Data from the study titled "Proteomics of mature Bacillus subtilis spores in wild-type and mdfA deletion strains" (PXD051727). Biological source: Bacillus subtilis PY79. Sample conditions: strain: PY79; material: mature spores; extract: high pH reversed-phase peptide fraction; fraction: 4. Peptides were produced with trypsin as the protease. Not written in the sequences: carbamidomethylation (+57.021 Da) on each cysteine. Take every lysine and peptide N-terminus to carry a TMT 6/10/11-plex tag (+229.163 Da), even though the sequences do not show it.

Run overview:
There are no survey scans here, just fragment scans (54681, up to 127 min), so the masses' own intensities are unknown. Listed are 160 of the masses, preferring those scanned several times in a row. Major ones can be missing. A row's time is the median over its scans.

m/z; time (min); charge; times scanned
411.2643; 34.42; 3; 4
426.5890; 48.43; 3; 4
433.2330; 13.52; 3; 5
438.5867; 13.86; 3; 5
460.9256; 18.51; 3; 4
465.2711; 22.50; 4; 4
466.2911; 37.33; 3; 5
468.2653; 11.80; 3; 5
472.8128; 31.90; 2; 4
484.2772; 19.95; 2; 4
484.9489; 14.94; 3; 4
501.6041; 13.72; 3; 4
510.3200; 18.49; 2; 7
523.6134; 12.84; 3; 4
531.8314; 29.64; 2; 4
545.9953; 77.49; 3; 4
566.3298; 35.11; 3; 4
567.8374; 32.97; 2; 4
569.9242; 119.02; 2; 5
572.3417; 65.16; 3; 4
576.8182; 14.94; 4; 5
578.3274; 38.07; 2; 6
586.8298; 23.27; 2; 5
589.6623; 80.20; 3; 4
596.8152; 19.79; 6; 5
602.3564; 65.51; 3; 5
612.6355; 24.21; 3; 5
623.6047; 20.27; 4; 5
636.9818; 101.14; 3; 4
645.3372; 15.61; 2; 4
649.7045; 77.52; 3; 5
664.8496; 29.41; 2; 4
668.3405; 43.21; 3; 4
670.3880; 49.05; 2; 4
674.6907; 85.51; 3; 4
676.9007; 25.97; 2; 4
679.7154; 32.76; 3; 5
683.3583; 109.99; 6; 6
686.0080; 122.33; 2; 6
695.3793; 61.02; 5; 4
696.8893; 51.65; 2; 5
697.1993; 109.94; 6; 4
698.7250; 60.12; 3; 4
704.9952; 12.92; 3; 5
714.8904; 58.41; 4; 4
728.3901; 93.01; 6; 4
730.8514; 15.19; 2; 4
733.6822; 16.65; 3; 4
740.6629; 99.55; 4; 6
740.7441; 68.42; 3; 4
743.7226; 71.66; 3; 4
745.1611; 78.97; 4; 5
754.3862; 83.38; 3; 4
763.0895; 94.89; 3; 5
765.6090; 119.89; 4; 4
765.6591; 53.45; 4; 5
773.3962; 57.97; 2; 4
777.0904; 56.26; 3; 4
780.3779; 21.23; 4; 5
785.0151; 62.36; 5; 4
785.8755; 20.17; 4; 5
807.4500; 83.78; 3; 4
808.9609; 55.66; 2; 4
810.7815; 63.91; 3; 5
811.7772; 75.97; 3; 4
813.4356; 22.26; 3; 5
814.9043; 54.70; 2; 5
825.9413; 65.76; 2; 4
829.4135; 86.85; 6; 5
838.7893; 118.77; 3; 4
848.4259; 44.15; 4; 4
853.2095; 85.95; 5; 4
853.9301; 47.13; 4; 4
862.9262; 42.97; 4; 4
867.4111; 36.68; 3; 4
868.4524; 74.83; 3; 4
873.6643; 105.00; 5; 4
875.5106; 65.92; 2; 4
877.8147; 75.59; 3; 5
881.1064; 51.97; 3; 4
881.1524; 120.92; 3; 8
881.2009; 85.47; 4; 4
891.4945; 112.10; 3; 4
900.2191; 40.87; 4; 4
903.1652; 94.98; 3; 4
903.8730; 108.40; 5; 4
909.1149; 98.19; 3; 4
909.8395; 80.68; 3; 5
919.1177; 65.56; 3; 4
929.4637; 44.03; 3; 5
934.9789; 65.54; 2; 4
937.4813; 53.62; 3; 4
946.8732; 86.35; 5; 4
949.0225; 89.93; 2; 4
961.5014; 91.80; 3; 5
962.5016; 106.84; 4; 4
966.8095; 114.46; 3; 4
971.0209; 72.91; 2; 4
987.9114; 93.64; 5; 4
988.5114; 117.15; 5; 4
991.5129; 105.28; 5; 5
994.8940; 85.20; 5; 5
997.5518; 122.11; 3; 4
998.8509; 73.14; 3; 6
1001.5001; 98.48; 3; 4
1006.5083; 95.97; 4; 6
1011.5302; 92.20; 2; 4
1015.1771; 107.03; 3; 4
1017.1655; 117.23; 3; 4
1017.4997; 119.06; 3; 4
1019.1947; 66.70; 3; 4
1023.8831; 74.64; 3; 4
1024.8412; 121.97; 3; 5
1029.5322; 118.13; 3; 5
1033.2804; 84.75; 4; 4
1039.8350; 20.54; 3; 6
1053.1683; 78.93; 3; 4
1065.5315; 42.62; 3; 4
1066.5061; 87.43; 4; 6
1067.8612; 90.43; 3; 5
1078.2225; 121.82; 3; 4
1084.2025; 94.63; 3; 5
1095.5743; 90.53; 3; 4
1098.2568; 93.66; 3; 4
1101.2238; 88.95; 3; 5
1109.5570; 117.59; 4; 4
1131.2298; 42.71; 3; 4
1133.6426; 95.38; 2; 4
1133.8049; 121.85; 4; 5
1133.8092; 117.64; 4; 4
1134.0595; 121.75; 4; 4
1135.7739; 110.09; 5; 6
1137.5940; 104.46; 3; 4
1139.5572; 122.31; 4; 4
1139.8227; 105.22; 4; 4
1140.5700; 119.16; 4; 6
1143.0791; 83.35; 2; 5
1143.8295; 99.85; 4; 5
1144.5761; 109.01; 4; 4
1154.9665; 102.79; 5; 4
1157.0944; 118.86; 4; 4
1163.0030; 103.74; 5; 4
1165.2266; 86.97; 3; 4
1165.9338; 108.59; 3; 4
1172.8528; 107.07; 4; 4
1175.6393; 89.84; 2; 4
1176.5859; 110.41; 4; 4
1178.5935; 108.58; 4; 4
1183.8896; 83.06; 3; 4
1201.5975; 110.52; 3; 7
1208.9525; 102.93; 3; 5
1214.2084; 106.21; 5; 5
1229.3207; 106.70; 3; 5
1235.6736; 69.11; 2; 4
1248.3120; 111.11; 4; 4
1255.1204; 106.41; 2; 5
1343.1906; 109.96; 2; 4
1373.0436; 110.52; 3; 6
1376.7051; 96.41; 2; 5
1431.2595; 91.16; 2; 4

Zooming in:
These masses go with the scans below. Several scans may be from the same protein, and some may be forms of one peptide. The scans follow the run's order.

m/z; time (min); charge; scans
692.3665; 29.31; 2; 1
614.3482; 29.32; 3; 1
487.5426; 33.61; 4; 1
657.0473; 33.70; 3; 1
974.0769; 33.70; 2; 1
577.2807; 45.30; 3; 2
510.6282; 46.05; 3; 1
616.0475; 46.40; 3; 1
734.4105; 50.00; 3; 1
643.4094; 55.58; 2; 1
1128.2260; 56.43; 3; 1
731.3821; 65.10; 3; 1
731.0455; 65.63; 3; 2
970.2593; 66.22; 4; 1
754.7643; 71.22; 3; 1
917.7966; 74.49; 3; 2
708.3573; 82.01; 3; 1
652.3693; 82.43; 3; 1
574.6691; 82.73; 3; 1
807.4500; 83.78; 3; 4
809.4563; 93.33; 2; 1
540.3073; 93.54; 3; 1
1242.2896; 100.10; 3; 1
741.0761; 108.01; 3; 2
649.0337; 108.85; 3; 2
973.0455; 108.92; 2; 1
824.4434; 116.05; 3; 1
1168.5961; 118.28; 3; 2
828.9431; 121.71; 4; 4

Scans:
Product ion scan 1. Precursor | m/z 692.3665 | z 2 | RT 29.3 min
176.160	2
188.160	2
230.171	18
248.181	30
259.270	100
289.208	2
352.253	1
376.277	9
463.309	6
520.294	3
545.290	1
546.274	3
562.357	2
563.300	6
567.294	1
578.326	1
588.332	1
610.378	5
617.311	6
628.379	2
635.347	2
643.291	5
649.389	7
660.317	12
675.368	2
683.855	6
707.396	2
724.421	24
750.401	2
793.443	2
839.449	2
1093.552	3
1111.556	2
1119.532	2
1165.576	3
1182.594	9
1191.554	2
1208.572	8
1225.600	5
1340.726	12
First choice: no reliable match

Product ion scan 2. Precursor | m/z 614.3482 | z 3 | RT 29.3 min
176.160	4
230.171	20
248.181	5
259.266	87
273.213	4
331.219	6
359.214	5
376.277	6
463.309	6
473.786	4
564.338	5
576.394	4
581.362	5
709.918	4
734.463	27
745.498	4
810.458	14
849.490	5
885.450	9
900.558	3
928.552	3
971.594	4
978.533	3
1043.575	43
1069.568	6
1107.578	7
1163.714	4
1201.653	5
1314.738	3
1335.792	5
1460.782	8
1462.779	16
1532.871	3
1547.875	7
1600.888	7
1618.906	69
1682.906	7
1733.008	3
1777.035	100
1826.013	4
First choice: EM(ox)KEDGTLSK, fairly high, 90%
Assigned peaks: b5-64 (1043.575) | y5 (734.463) | cleaved tag (230.171) | b5 (1107.578) | y1 (376.277) | a1 (331.219) | y2 (463.309) | y6 (849.490) | y8 (1335.792) | b1 (359.214) | b7-64 (1201.653) | y3 (576.394) | b4-64 (928.552) | b8-64 (1314.738) | y7 (978.533)

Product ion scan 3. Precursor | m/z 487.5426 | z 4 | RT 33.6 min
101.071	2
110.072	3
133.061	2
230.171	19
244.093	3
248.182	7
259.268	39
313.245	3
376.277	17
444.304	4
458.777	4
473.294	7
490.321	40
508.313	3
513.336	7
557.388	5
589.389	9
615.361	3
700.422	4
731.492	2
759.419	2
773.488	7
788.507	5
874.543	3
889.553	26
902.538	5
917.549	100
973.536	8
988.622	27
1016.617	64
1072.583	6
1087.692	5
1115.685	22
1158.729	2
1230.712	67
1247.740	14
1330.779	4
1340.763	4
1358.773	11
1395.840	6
First choice: KGSGEVVDQVNK, high, 99%
Assigned peaks: b5 (917.549) | b8 (1230.712) | b6 (1016.617) | y2 (490.321) | a6 (988.622) | a5 (889.553) | b7 (1115.685) | cleaved tag (230.171) | y1 (376.277) | b9 (1358.773) | y3 (589.389) | y2-17 (473.294) | a7 (1087.692) | b4 (788.507) | a9 (1330.779) | y4-17 (700.422) | b9-18 (1340.763) | int(DQ) (244.093) | Imm-Q (101.071)

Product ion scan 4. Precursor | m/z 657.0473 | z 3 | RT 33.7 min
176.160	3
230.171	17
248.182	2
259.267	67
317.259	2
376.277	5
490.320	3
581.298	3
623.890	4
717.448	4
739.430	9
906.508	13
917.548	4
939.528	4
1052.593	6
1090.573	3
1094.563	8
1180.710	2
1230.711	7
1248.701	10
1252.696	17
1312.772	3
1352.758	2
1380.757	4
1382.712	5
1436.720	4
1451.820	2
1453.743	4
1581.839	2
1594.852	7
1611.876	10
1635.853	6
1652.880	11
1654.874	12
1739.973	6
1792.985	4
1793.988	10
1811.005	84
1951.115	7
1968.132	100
First choice: KGSGEVVDQVNK, carrying a sodium ion in place of a proton (+21.982 Da) at an undetermined site, low, 40%
Assigned peaks: cleaved tag (230.171) | b8 (1252.696) | y7 (1052.593) | y1 (376.277) | y11 (1382.712) | b5 (917.548) | y4 (717.448) | b9 (1380.757) | y2 (490.320) | a9 (1352.758)

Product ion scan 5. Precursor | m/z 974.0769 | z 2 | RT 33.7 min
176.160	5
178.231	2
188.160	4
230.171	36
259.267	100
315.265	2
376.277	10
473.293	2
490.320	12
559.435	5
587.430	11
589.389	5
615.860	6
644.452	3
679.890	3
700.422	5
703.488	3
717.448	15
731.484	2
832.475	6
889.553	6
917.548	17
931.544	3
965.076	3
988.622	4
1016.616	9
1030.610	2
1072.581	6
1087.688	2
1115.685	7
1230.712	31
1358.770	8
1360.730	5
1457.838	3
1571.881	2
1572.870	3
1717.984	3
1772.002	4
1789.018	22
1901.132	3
The same neutral mass as scan 3, at another charge and at about the same time. Shared peaks include that scan's b5, b6, b7, b8, b9, y1, y2 and y3.
First choice: KGSGEVVDQVNK, high, 99%
Assigned peaks: cleaved tag (230.171) | b8 (1230.712) | b5 (917.548) | y4 (717.448) | y2 (490.320) | b1 (587.430) | y1 (376.277) | b6 (1016.616) | b9 (1358.770) | b7 (1115.685) | b8^2 (615.860) | a5 (889.553) | y5 (832.475) | y11 (1360.730) | y3 (589.389) | a1 (559.435) | y4-17 (700.422) | a6 (988.622) | y6 (931.544) | precursor-18^2 (965.076) | b9^2 (679.890) | b10 (1457.838) | b2 (644.452) | a3 (703.488) | a7 (1087.688) | y7 (1030.610) | b3 (731.484) | b11 (1571.881) | y2-17 (473.293)

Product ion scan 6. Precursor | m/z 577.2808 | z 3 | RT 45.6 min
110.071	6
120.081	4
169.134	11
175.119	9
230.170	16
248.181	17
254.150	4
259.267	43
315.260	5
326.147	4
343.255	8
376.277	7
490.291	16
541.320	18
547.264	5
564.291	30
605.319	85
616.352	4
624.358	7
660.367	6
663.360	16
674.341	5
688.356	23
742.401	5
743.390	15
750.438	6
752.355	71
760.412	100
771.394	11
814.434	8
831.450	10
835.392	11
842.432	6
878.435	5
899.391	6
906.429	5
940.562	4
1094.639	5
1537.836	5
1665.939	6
First choice: IM(diox)DMM(ox)APVGFGQR, medium, 75%; alternatively IMDM(diox)M(ox)APVGFGQR, very low, 15%
The doubt is over which residue is modified.
Assigned peaks (top candidate): y7 (760.412) | b4 (752.355) | y5 (564.291) | y6 (663.360) | cleaved tag (230.170) | y7-17 (743.390) | b5-64 (835.392) | y8 (831.450) | y1 (175.119) | b1 (343.255) | b5 (899.391) | y5-17 (547.264) | b6-64 (906.429) | a1 (315.260) | int(PVG) (254.150) | Imm-F (120.081)

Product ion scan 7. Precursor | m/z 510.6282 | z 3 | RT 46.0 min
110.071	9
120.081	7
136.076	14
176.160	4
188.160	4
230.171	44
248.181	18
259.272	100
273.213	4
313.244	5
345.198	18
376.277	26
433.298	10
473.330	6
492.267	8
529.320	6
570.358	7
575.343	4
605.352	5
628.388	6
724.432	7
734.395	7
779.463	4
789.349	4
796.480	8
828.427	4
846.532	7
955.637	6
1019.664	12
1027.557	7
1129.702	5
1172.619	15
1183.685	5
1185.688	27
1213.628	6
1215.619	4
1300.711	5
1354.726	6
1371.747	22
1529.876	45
First choice: N(deam)FIETYRK, high, 99%
Assigned peaks: precursor (1529.876) | cleaved tag (230.171) | y7 (1185.688) | y1 (376.277) | b1 (345.198) | Imm-Y (136.076) | b2 (492.267) | b4 (734.395) | Imm-F (120.081) | b3 (605.352) | y4-17 (779.463)

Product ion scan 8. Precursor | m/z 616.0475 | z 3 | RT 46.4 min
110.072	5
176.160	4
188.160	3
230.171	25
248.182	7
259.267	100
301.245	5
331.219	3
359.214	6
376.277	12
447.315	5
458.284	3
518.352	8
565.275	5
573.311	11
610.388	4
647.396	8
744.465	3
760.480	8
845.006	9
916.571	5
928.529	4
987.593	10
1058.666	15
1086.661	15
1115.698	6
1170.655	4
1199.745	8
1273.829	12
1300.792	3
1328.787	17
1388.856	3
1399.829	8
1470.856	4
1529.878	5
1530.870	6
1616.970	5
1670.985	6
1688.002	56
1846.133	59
First choice: EVDKGVIEAAK, high, 99%
Assigned peaks: precursor (1846.133) | cleaved tag (230.171) | b8 (1328.787) | a6 (1058.666) | b6 (1086.661) | y1 (376.277) | y8 (1273.829) | b3 (573.311) | b5 (987.593) | b9 (1399.829) | y4 (647.396) | b7 (1199.745) | y3 (518.352) | y5 (760.480) | b1 (359.214) | y7 (916.571) | y2 (447.315) | b10 (1470.856) | b2 (458.284) | y10^2 (744.465) | y9 (1388.856) | a1 (331.219) | a8 (1300.792)

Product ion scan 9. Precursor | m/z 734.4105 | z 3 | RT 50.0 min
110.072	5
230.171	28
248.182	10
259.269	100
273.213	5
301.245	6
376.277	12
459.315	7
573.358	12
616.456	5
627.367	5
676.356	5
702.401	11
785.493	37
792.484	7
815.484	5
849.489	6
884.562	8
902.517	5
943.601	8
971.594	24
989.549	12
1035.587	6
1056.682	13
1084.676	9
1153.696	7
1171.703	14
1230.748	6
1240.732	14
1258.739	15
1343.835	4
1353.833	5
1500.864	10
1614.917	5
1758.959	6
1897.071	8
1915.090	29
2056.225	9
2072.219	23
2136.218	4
First choice: M(ox)KDVSISSLENM(ox)K, fairly high, 90%
Assigned peaks: b3-64 (785.493) | cleaved tag (230.171) | b5-64 (971.594) | b8-64 (1258.739) | b7-64 (1171.703) | y3-64 (573.358) | y1 (376.277) | y7-64 (989.549) | y4-64 (702.401) | b10-64 (1500.864) | b6-64 (1084.676) | b4-64 (884.562) | y2-64 (459.315) | b3 (849.489) | b5 (1035.587) | y6-64 (902.517) | b11-64 (1614.917) | y5-64 (815.484)

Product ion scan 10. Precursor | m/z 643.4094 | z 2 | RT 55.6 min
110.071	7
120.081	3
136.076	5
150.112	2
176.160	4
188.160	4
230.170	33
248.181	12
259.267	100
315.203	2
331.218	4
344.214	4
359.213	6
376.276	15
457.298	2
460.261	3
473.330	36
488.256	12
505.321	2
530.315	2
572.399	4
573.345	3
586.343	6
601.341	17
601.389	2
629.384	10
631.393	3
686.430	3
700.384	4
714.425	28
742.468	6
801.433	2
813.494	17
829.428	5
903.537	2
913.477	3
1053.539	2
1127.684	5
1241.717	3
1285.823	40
First choice: EELLVPK, high, 99%
Assigned peaks: precursor (1285.823) | y2 (473.330) | cleaved tag (230.170) | b4 (714.425) | b5 (813.494) | b3 (601.341) | y1 (376.276) | b2 (488.256) | b1 (359.213) | y3 (572.399) | a1 (331.218) | a4 (686.430) | a2 (460.261) | a3 (573.345)

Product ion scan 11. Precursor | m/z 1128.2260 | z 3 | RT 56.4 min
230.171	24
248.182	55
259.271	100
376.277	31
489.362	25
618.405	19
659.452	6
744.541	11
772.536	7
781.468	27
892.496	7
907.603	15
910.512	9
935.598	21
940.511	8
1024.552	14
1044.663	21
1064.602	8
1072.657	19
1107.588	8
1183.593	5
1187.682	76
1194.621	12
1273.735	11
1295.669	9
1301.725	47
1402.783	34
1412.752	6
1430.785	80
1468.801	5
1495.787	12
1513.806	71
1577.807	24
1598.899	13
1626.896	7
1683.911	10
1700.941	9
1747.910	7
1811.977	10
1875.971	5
First choice: unidentified

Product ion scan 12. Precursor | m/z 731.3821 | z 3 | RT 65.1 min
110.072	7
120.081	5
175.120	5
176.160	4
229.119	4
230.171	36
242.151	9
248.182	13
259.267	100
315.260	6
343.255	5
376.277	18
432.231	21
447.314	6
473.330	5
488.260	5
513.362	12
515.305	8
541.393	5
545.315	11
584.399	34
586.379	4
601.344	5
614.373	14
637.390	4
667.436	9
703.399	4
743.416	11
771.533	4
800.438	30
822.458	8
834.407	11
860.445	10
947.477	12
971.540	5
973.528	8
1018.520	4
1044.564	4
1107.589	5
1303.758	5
First choice: VEGVEGM(ox)AQALQMIQQGR as its M+2 isotope, high, 99%
Assigned peaks: cleaved tag (230.171) | b6 (800.438) | b4 (614.373) | b7 (947.477) | b5 (743.416) | y7 (860.445) | y8 (973.528) | b3 (515.305) | y5 (601.344) | y4 (488.260) | y1 (175.120) | b8 (1018.520) | y9 (1044.564) | a4 (586.379)

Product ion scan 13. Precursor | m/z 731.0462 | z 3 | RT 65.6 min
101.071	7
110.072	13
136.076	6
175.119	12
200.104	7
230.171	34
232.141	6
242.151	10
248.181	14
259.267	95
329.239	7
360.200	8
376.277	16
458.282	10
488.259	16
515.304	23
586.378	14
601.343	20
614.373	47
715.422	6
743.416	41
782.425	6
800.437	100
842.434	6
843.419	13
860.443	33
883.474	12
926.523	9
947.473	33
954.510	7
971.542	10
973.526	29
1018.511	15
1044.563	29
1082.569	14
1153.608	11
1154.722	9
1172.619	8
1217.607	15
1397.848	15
First choice: VEGVEGM(ox)AQALQMIQQGR as its M+1 isotope, high, 99%
Assigned peaks: b6 (800.437) | b4 (614.373) | b5 (743.416) | cleaved tag (230.171) | y7 (860.443) | b7 (947.473) | y8 (973.526) | y9 (1044.563) | b3 (515.304) | y5 (601.343) | y4 (488.259) | b10 (1217.607) | b8 (1018.511) | a4 (586.378) | b9-64 (1082.569) | y7-17 (843.419) | b7-64 (883.474) | y1 (175.119) | b10-64 (1153.608) | int(LQ) (242.151) | b2 (458.282) | y10 (1172.619) | y3 (360.200) | b1 (329.239) | Imm-Q (101.071) | int(AQ) (200.104) | b8-64 (954.510) | y2 (232.141) | a5 (715.422) | b6-18 (782.425)

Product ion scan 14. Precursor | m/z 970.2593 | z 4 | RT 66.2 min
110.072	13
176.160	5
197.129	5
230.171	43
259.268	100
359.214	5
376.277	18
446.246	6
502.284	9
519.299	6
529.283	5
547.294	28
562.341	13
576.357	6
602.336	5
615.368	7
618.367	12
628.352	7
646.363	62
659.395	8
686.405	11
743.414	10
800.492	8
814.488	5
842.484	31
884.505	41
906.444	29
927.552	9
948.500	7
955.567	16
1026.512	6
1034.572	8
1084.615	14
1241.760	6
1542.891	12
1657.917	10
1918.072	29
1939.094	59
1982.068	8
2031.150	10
First choice: ESTVPVLETGAGNCHIFIDETAKPQM(ox)AEK as its M+2 isotope, medium, 80%; alternatively ESTVPVLETGAGN(deam)CHIFIDETAKPQM(ox)AEK as its M+1 isotope, very low, 10%
The 1 Da shift has two readings: isotope or deamidation.
Assigned peaks (top candidate): b4 (646.363) | cleaved tag (230.171) | y6-64 (884.505) | b6 (842.484) | y13-64 (1918.072) | b3 (547.294) | y1 (376.277) | b7 (955.567) | b8 (1084.615) | Imm-H (110.072) | a4 (618.367) | y10-64 (1542.891) | y14-64 (2031.150) | y11-64 (1657.917) | b5 (743.414) | y4-64 (659.395) | y13 (1982.068) | y6 (948.500) | b4-18 (628.352) | b2 (446.246) | y7-64 (1241.760) | y3 (576.357) | a3 (519.299) | b1 (359.214) | b3-18 (529.283) | a6 (814.488)

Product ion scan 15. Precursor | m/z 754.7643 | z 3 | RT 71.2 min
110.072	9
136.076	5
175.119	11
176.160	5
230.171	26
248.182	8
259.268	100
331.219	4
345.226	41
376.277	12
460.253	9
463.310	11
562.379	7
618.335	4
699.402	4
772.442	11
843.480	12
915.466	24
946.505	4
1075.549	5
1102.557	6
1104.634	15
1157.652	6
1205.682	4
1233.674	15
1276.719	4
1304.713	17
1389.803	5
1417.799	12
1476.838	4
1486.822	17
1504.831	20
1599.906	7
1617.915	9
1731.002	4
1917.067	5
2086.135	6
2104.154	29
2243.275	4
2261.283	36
First choice: TTAEKDEALSLIAN(deam)GLR as its M+1 isotope, fairly high, 90%
Assigned peaks: y3 (345.226) | precursor (2261.283) | cleaved tag (230.171) | b10 (1504.831) | b10-18 (1486.822) | b8 (1304.713) | b6 (1104.634) | b7 (1233.674) | b9 (1417.799) | y1 (175.119) | y4 (460.253) | b11 (1617.915) | b11-18 (1599.906) | y11 (1157.652) | a9 (1389.803) | b14 (1917.067) | b12 (1731.002) | a7 (1205.682) | a10 (1476.838) | a8 (1276.719) | b1 (331.219)

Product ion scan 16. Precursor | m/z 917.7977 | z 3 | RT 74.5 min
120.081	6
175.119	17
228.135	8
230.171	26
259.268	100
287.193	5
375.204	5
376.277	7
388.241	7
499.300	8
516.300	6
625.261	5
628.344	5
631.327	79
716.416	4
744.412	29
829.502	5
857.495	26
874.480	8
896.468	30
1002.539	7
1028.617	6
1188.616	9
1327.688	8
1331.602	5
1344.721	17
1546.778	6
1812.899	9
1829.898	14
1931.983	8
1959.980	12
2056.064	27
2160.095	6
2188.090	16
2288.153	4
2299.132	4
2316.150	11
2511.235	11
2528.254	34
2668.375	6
First choice: no reliable match

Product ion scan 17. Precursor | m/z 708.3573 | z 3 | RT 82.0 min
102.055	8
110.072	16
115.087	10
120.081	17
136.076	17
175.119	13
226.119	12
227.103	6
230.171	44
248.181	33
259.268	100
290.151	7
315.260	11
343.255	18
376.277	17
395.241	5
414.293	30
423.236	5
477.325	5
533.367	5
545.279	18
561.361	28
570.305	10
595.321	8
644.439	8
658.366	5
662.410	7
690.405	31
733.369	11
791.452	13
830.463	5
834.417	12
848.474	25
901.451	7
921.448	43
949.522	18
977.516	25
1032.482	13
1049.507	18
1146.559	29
First choice: IAFETGEPQSTYFTFR, high, 99%
Assigned peaks: cleaved tag (230.171) | y7 (921.448) | b4 (690.405) | b2 (414.293) | y9 (1146.559) | b3 (561.361) | b6 (848.474) | b7 (977.516) | b1 (343.255) | a7 (949.522) | y8 (1049.507) | Imm-Y (136.076) | Imm-F (120.081) | y1 (175.119) | b5 (791.452) | y8-17 (1032.482) | int(PQ) (226.119) | y6 (834.417) | a1 (315.260) | y5 (733.369) | y4 (570.305) | Imm-E (102.055) | a4 (662.410) | int(EP) (227.103) | b6-18 (830.463) | a3 (533.367) | y3 (423.236)

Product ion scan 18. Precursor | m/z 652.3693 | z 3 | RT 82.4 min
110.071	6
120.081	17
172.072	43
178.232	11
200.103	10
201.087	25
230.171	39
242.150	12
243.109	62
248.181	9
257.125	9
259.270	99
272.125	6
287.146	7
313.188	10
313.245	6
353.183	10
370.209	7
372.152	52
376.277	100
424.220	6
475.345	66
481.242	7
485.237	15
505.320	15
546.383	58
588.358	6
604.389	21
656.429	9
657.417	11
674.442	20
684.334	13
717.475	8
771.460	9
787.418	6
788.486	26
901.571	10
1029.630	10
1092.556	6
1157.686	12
First choice: not identified

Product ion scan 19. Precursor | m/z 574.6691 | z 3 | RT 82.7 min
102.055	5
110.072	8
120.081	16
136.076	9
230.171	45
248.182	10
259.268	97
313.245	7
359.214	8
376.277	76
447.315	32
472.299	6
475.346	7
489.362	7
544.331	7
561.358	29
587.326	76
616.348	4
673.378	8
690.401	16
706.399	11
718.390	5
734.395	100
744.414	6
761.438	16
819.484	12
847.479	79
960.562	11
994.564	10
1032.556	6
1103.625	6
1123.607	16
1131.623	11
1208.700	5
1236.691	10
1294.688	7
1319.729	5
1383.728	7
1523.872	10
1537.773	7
First choice: ELDFLLAENAK as its M+1 isotope, high, 99%
Assigned peaks: b4 (734.395) | b5 (847.479) | b3 (587.326) | y1 (376.277) | cleaved tag (230.171) | y2 (447.315) | y3 (561.358) | y5 (761.438) | y4 (690.401) | Imm-F (120.081) | a5 (819.484) | a4 (706.399) | b6 (960.562) | y4-17 (673.378) | b1 (359.214) | y3-17 (544.331) | y5-17 (744.414) | b2 (472.299) | Imm-E (102.055) | y9-18^2 (616.348)

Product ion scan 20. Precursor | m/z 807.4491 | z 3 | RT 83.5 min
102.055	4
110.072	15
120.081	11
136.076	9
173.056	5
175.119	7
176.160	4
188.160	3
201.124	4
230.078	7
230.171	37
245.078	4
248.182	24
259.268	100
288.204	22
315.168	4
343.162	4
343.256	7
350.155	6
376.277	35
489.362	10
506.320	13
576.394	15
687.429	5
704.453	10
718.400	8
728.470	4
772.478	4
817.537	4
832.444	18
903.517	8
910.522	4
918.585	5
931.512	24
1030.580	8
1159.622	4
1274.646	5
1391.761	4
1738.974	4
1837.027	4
First choice: LYPNGGVVEDEVTLQSIK as its M+1 isotope, fairly high, 90%
Assigned peaks: cleaved tag (230.171) | y1 (376.277) | y3 (576.394) | b2 (506.320) | y4 (704.453) | y2 (489.362) | Imm-Y (136.076) | b1 (343.256) | y4-17 (687.429) | y6 (918.585) | Imm-E (102.055) | y5 (817.537)

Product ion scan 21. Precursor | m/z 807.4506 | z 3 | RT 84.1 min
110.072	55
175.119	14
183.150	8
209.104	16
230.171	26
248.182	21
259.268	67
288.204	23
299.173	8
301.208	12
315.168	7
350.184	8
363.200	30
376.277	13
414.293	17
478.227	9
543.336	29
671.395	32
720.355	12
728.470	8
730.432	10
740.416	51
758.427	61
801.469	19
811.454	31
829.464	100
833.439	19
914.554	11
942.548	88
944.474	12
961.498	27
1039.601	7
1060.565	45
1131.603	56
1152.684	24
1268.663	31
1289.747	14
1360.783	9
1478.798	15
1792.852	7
First choice: ALEQSALPIHAVQLIEDTSR, high, 99%
Assigned peaks: b6 (829.464) | b7 (942.548) | b5 (758.427) | y10 (1131.603) | Imm-H (110.072) | b5-18 (740.416) | y9 (1060.565) | b4 (671.395) | y11 (1268.663) | b6-18 (811.454) | y3 (363.200) | b3 (543.336) | y8 (961.498) | cleaved tag (230.171) | b9 (1152.684) | a6 (801.469) | y7 (833.439) | b2 (414.293) | int(HA) (209.104) | y13 (1478.798) | b10 (1289.747) | y1 (175.119) | y6 (720.355) | b1 (301.208) | y8-17 (944.474) | a7 (914.554) | b12^2 (730.432) | y4 (478.227) | b11 (1360.783) | int(AVQ) (299.173) | b8 (1039.601)

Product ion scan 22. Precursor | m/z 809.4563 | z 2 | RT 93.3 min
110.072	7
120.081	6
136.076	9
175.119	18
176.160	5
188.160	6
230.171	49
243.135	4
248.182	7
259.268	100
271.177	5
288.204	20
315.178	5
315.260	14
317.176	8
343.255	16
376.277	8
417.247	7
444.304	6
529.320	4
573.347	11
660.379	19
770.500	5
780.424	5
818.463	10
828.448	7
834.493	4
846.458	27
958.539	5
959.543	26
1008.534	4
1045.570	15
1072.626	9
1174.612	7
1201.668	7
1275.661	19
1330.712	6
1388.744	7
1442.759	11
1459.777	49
First choice: LTESWLLEELR, high, 99%
Assigned peaks: cleaved tag (230.171) | b5 (846.458) | b6 (959.543) | y2 (288.204) | y10 (1275.661) | b4 (660.379) | y1 (175.119) | b1 (343.255) | y8 (1045.570) | a1 (315.260) | b3 (573.347) | a5 (818.463) | b7 (1072.626) | y3 (417.247) | y9 (1174.612) | b5-18 (828.448) | b8 (1201.668) | b2 (444.304) | b9 (1330.712) | y2-17 (271.177) | y7 (958.539) | int(LE) (243.135)

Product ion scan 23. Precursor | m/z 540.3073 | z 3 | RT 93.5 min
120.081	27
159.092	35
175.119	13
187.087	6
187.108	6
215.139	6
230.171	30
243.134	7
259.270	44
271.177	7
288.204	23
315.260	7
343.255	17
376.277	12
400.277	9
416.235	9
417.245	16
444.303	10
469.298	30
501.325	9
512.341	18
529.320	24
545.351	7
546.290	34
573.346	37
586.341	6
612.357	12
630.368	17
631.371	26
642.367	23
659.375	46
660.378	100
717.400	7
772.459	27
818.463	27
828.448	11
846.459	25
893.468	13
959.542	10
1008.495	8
First choice: LTESWLLEELR as its M+1 isotope, high, 99%
Assigned peaks: b4 (660.378) | y5 (659.375) | b3 (573.346) | Imm-W (159.092) | y4 (546.290) | cleaved tag (230.171) | a5 (818.463) | y6 (772.459) | b5 (846.459) | y2 (288.204) | b4-18 (642.367) | b1 (343.255) | y3 (417.245) | y1 (175.119) | b5-18 (828.448) | b2 (444.303) | b6 (959.542) | int(LE) (243.134) | a3 (545.351) | a1 (315.260) | y2-17 (271.177) | int(LE-28) (215.139)

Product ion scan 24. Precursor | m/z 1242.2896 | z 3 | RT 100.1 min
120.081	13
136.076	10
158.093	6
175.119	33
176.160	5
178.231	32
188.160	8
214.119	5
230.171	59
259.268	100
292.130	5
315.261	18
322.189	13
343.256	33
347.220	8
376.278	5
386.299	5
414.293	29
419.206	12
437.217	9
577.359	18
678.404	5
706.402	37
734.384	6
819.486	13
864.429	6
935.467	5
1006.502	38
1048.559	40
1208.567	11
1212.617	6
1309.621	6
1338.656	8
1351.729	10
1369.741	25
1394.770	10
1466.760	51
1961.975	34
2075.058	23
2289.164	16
First choice: unknown

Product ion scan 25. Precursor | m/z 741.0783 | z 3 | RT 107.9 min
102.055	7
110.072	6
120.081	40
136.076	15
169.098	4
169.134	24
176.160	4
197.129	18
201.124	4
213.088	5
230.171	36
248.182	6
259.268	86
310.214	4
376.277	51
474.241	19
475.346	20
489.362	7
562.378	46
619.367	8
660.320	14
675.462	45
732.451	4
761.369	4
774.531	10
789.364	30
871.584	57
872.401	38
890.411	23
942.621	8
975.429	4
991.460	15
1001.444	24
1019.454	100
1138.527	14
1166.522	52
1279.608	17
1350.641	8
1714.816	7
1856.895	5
First choice: EDWETEFLAPVLSVK, high, 99%
Assigned peaks: b6 (1019.454) | y6 (871.584) | b7 (1166.522) | y1 (376.277) | y3 (562.378) | y4 (675.462) | Imm-F (120.081) | b5-18 (872.401) | cleaved tag (230.171) | b4 (789.364) | b6-18 (1001.444) | int(PV-28) (169.134) | b5 (890.411) | y2 (475.346) | b2 (474.241) | int(PV) (197.129) | b8 (1279.608) | a6 (991.460) | b3 (660.320) | a7 (1138.527) | y5 (774.531) | y7 (942.621) | b9 (1350.641) | Imm-E (102.055) | a4 (761.369) | int(PVL) (310.214) | int(LS) (201.124) | int(AP) (169.098)

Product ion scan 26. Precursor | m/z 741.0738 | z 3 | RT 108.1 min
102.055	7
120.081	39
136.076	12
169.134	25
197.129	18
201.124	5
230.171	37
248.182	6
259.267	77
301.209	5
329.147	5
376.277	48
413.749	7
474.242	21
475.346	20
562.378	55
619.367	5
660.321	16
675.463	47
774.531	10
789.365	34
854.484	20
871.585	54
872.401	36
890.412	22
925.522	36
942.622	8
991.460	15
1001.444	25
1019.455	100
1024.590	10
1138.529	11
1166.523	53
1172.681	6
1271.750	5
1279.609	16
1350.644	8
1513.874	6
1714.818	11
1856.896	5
The same precursor as scan 25 and at about the same time. Shared peaks include that scan's b9, y1, y2, y3, y4, y5, y6 and y7.
First choice: EDWETEFLAPVLSVK, high, 99%
Assigned peaks: b6 (1019.455) | y3 (562.378) | y6 (871.585) | b7 (1166.523) | y1 (376.277) | y4 (675.463) | Imm-F (120.081) | cleaved tag (230.171) | b5-18 (872.401) | b4 (789.365) | b6-18 (1001.444) | int(PV-28) (169.134) | b5 (890.412) | b2 (474.242) | y2 (475.346) | int(PV) (197.129) | b8 (1279.609) | b3 (660.321) | a6 (991.460) | a7 (1138.529) | y5 (774.531) | y7 (942.622) | b9 (1350.644) | Imm-E (102.055) | int(LS) (201.124)

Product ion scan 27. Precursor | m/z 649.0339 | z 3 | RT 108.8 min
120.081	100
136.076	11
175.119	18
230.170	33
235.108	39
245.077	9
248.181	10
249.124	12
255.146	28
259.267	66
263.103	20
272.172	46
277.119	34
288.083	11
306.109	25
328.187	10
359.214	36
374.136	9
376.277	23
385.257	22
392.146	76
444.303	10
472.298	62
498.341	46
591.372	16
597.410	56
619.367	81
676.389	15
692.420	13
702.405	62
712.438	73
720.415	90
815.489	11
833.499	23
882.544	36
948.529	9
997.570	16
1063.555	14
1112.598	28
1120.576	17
First choice: Q(deam)LFTLN(deam)DGLDVLIPR, high, 99%
Assigned peaks: Imm-F (120.081) | b4 (720.415) | b3 (619.367) | y6 (712.438) | b4-18 (702.405) | b2 (472.298) | y5 (597.410) | y4 (498.341) | y2 (272.172) | b1 (359.214) | y8 (882.544) | cleaved tag (230.170) | y2-17 (255.146) | y10 (1112.598) | b5 (833.499) | y3 (385.257) | y1 (175.119) | b8 (1120.576) | a3 (591.372) | y9 (997.570) | b7 (1063.555) | a4 (692.420) | int(FT) (249.124) | int(N(deam)DG) (288.083) | b5-18 (815.489) | int(LDV) (328.187) | a2 (444.303) | b6 (948.529)

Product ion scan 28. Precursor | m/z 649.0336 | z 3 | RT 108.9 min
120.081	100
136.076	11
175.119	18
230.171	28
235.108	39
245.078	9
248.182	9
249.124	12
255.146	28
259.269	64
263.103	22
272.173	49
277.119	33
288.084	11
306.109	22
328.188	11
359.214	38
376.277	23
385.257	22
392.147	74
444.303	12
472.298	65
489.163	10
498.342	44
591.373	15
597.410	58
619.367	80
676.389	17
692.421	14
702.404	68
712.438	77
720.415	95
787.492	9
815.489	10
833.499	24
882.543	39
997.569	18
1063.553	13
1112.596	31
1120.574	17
The same precursor as scan 27 and at about the same time. Recurring here: scan 27's y2, y3, y4, y5, y6, y8, y9 and y10.
First choice: Q(deam)LFTLN(deam)DGLDVLIPR, high, 99%
Assigned peaks: Imm-F (120.081) | b4 (720.415) | b3 (619.367) | y6 (712.438) | b4-18 (702.404) | b2 (472.298) | y5 (597.410) | y2 (272.173) | y4 (498.342) | y8 (882.543) | b1 (359.214) | y10 (1112.596) | cleaved tag (230.171) | y2-17 (255.146) | b5 (833.499) | y3 (385.257) | y9 (997.569) | y1 (175.119) | b8 (1120.574) | a3 (591.373) | a4 (692.421) | b7 (1063.553) | int(FT) (249.124) | a2 (444.303) | int(LDV) (328.188) | int(N(deam)DG) (288.084) | b5-18 (815.489)

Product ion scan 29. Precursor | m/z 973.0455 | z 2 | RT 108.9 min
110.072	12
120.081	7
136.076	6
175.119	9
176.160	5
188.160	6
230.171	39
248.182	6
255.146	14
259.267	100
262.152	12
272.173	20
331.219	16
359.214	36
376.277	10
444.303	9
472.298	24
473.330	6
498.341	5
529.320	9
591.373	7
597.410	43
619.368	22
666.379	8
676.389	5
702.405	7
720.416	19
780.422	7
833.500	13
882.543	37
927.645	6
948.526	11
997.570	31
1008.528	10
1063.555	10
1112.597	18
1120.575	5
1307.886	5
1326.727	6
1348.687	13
Same neutral mass as scan 28, at another charge and at about the same time. Recurring here: scan 28's b8, y1, y2, y4, y5, y8, y9 and y10.
First choice: Q(deam)LFTLN(deam)DGLDVLIPR, high, 99%
Assigned peaks: y5 (597.410) | cleaved tag (230.171) | y8 (882.543) | b1 (359.214) | y9 (997.570) | b2 (472.298) | b3 (619.368) | y2 (272.173) | b4 (720.416) | y10 (1112.597) | a1 (331.219) | y2-17 (255.146) | b5 (833.500) | b10 (1348.687) | b6 (948.526) | b7 (1063.555) | a2 (444.303) | y1 (175.119) | a3 (591.373) | Imm-F (120.081) | b4-18 (702.405) | y12 (1326.727) | b8 (1120.575) | y4 (498.341)

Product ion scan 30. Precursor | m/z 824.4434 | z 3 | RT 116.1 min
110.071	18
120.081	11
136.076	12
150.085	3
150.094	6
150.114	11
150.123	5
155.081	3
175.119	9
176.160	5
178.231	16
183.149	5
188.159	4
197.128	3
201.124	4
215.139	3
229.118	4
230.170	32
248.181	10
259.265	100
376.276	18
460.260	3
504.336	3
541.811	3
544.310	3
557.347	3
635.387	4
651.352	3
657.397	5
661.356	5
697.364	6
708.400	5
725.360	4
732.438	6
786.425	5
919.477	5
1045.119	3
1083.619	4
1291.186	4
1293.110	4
First choice: unknown

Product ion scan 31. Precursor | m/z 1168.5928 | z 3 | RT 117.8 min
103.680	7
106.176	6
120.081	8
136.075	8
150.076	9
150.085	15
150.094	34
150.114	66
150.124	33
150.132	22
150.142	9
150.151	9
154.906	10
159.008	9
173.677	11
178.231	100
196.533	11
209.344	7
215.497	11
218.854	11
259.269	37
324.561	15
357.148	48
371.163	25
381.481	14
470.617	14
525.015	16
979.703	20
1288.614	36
First choice: not identified

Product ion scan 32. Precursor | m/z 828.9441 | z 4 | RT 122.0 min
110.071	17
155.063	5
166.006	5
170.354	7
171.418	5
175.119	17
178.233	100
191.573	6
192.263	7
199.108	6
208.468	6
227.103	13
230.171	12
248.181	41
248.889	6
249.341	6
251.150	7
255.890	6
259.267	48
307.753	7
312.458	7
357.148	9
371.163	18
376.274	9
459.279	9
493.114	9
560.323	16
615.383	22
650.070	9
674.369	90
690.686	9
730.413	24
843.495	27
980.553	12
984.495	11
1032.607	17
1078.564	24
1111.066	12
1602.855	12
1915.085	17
First choice: unassigned

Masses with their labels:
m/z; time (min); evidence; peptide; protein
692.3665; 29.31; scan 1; unlabelled; -
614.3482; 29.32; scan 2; EM(ox)KEDGTLSK; tcyA
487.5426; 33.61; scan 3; KGSGEVVDQVNK; tcyA
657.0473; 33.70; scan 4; KGSGEVVDQVNK with a sodium ion in place of a proton (+21.982 Da) (unlocalised) (only a guess); tcyA, if the peptide is right
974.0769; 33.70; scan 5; KGSGEVVDQVNK; tcyA
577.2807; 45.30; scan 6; IM(diox)DMM(ox)APVGFGQR (site uncertain); rho
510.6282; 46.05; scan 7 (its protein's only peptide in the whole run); N(deam)FIETYRK; pabA (rests on one peptide)
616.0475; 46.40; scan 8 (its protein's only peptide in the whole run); EVDKGVIEAAK; metP (rests on one peptide)
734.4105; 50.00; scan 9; M(ox)KDVSISSLENM(ox)K; rho
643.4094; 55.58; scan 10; EELLVPK; rho
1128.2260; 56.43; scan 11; unlabelled; -
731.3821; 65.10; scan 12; VEGVEGM(ox)AQALQMIQQGR as its M+2 isotope; tcyA
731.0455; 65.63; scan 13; VEGVEGM(ox)AQALQMIQQGR as its M+1 isotope; tcyA
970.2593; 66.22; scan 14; ESTVPVLETGAGNCHIFIDETAKPQM(ox)AEK as its M+2 isotope (uncertain); proA
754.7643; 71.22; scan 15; TTAEKDEALSLIAN(deam)GLR as its M+1 isotope; proA
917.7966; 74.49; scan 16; unlabelled; -
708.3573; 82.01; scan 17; IAFETGEPQSTYFTFR; tcyA
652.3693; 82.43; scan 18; unlabelled; -
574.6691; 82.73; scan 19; ELDFLLAENAK as its M+1 isotope; proA
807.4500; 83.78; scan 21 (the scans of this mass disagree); ALEQSALPIHAVQLIEDTSR; proA
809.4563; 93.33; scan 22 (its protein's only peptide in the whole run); LTESWLLEELR; ydfS (rests on one peptide)
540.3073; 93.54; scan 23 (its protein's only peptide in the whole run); LTESWLLEELR as its M+1 isotope; ydfS (rests on one peptide)
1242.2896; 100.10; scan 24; unlabelled; -
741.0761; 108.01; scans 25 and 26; EDWETEFLAPVLSVK; proA
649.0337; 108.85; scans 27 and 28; Q(deam)LFTLN(deam)DGLDVLIPR; a variant or close relative of proA
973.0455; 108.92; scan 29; Q(deam)LFTLN(deam)DGLDVLIPR; a variant or close relative of proA
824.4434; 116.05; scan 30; unlabelled; -
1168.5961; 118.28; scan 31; unlabelled; -
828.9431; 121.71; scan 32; unlabelled; -

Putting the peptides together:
- Scans 2, 3, 5, 12, 13 and 17: 4 peptides of L-cystine-binding protein TcyA (tcyA, P42199). These scans cover residues 174-191, 216-243 and 247-256 of its 268 residues. Scan 4 may belong here too.
- Scans 6, 9 and 10: 3 peptides of Transcription termination factor Rho (rho, Q03222). These scans cover residues 1-13, 160-172 and 367-373 of its 427 residues.
- Scans 14, 15, 19, 21, 25, 26, 27, 28 and 29: 6 peptides of Gamma-glutamyl phosphate reductase (proA, P39821) or of its close relatives.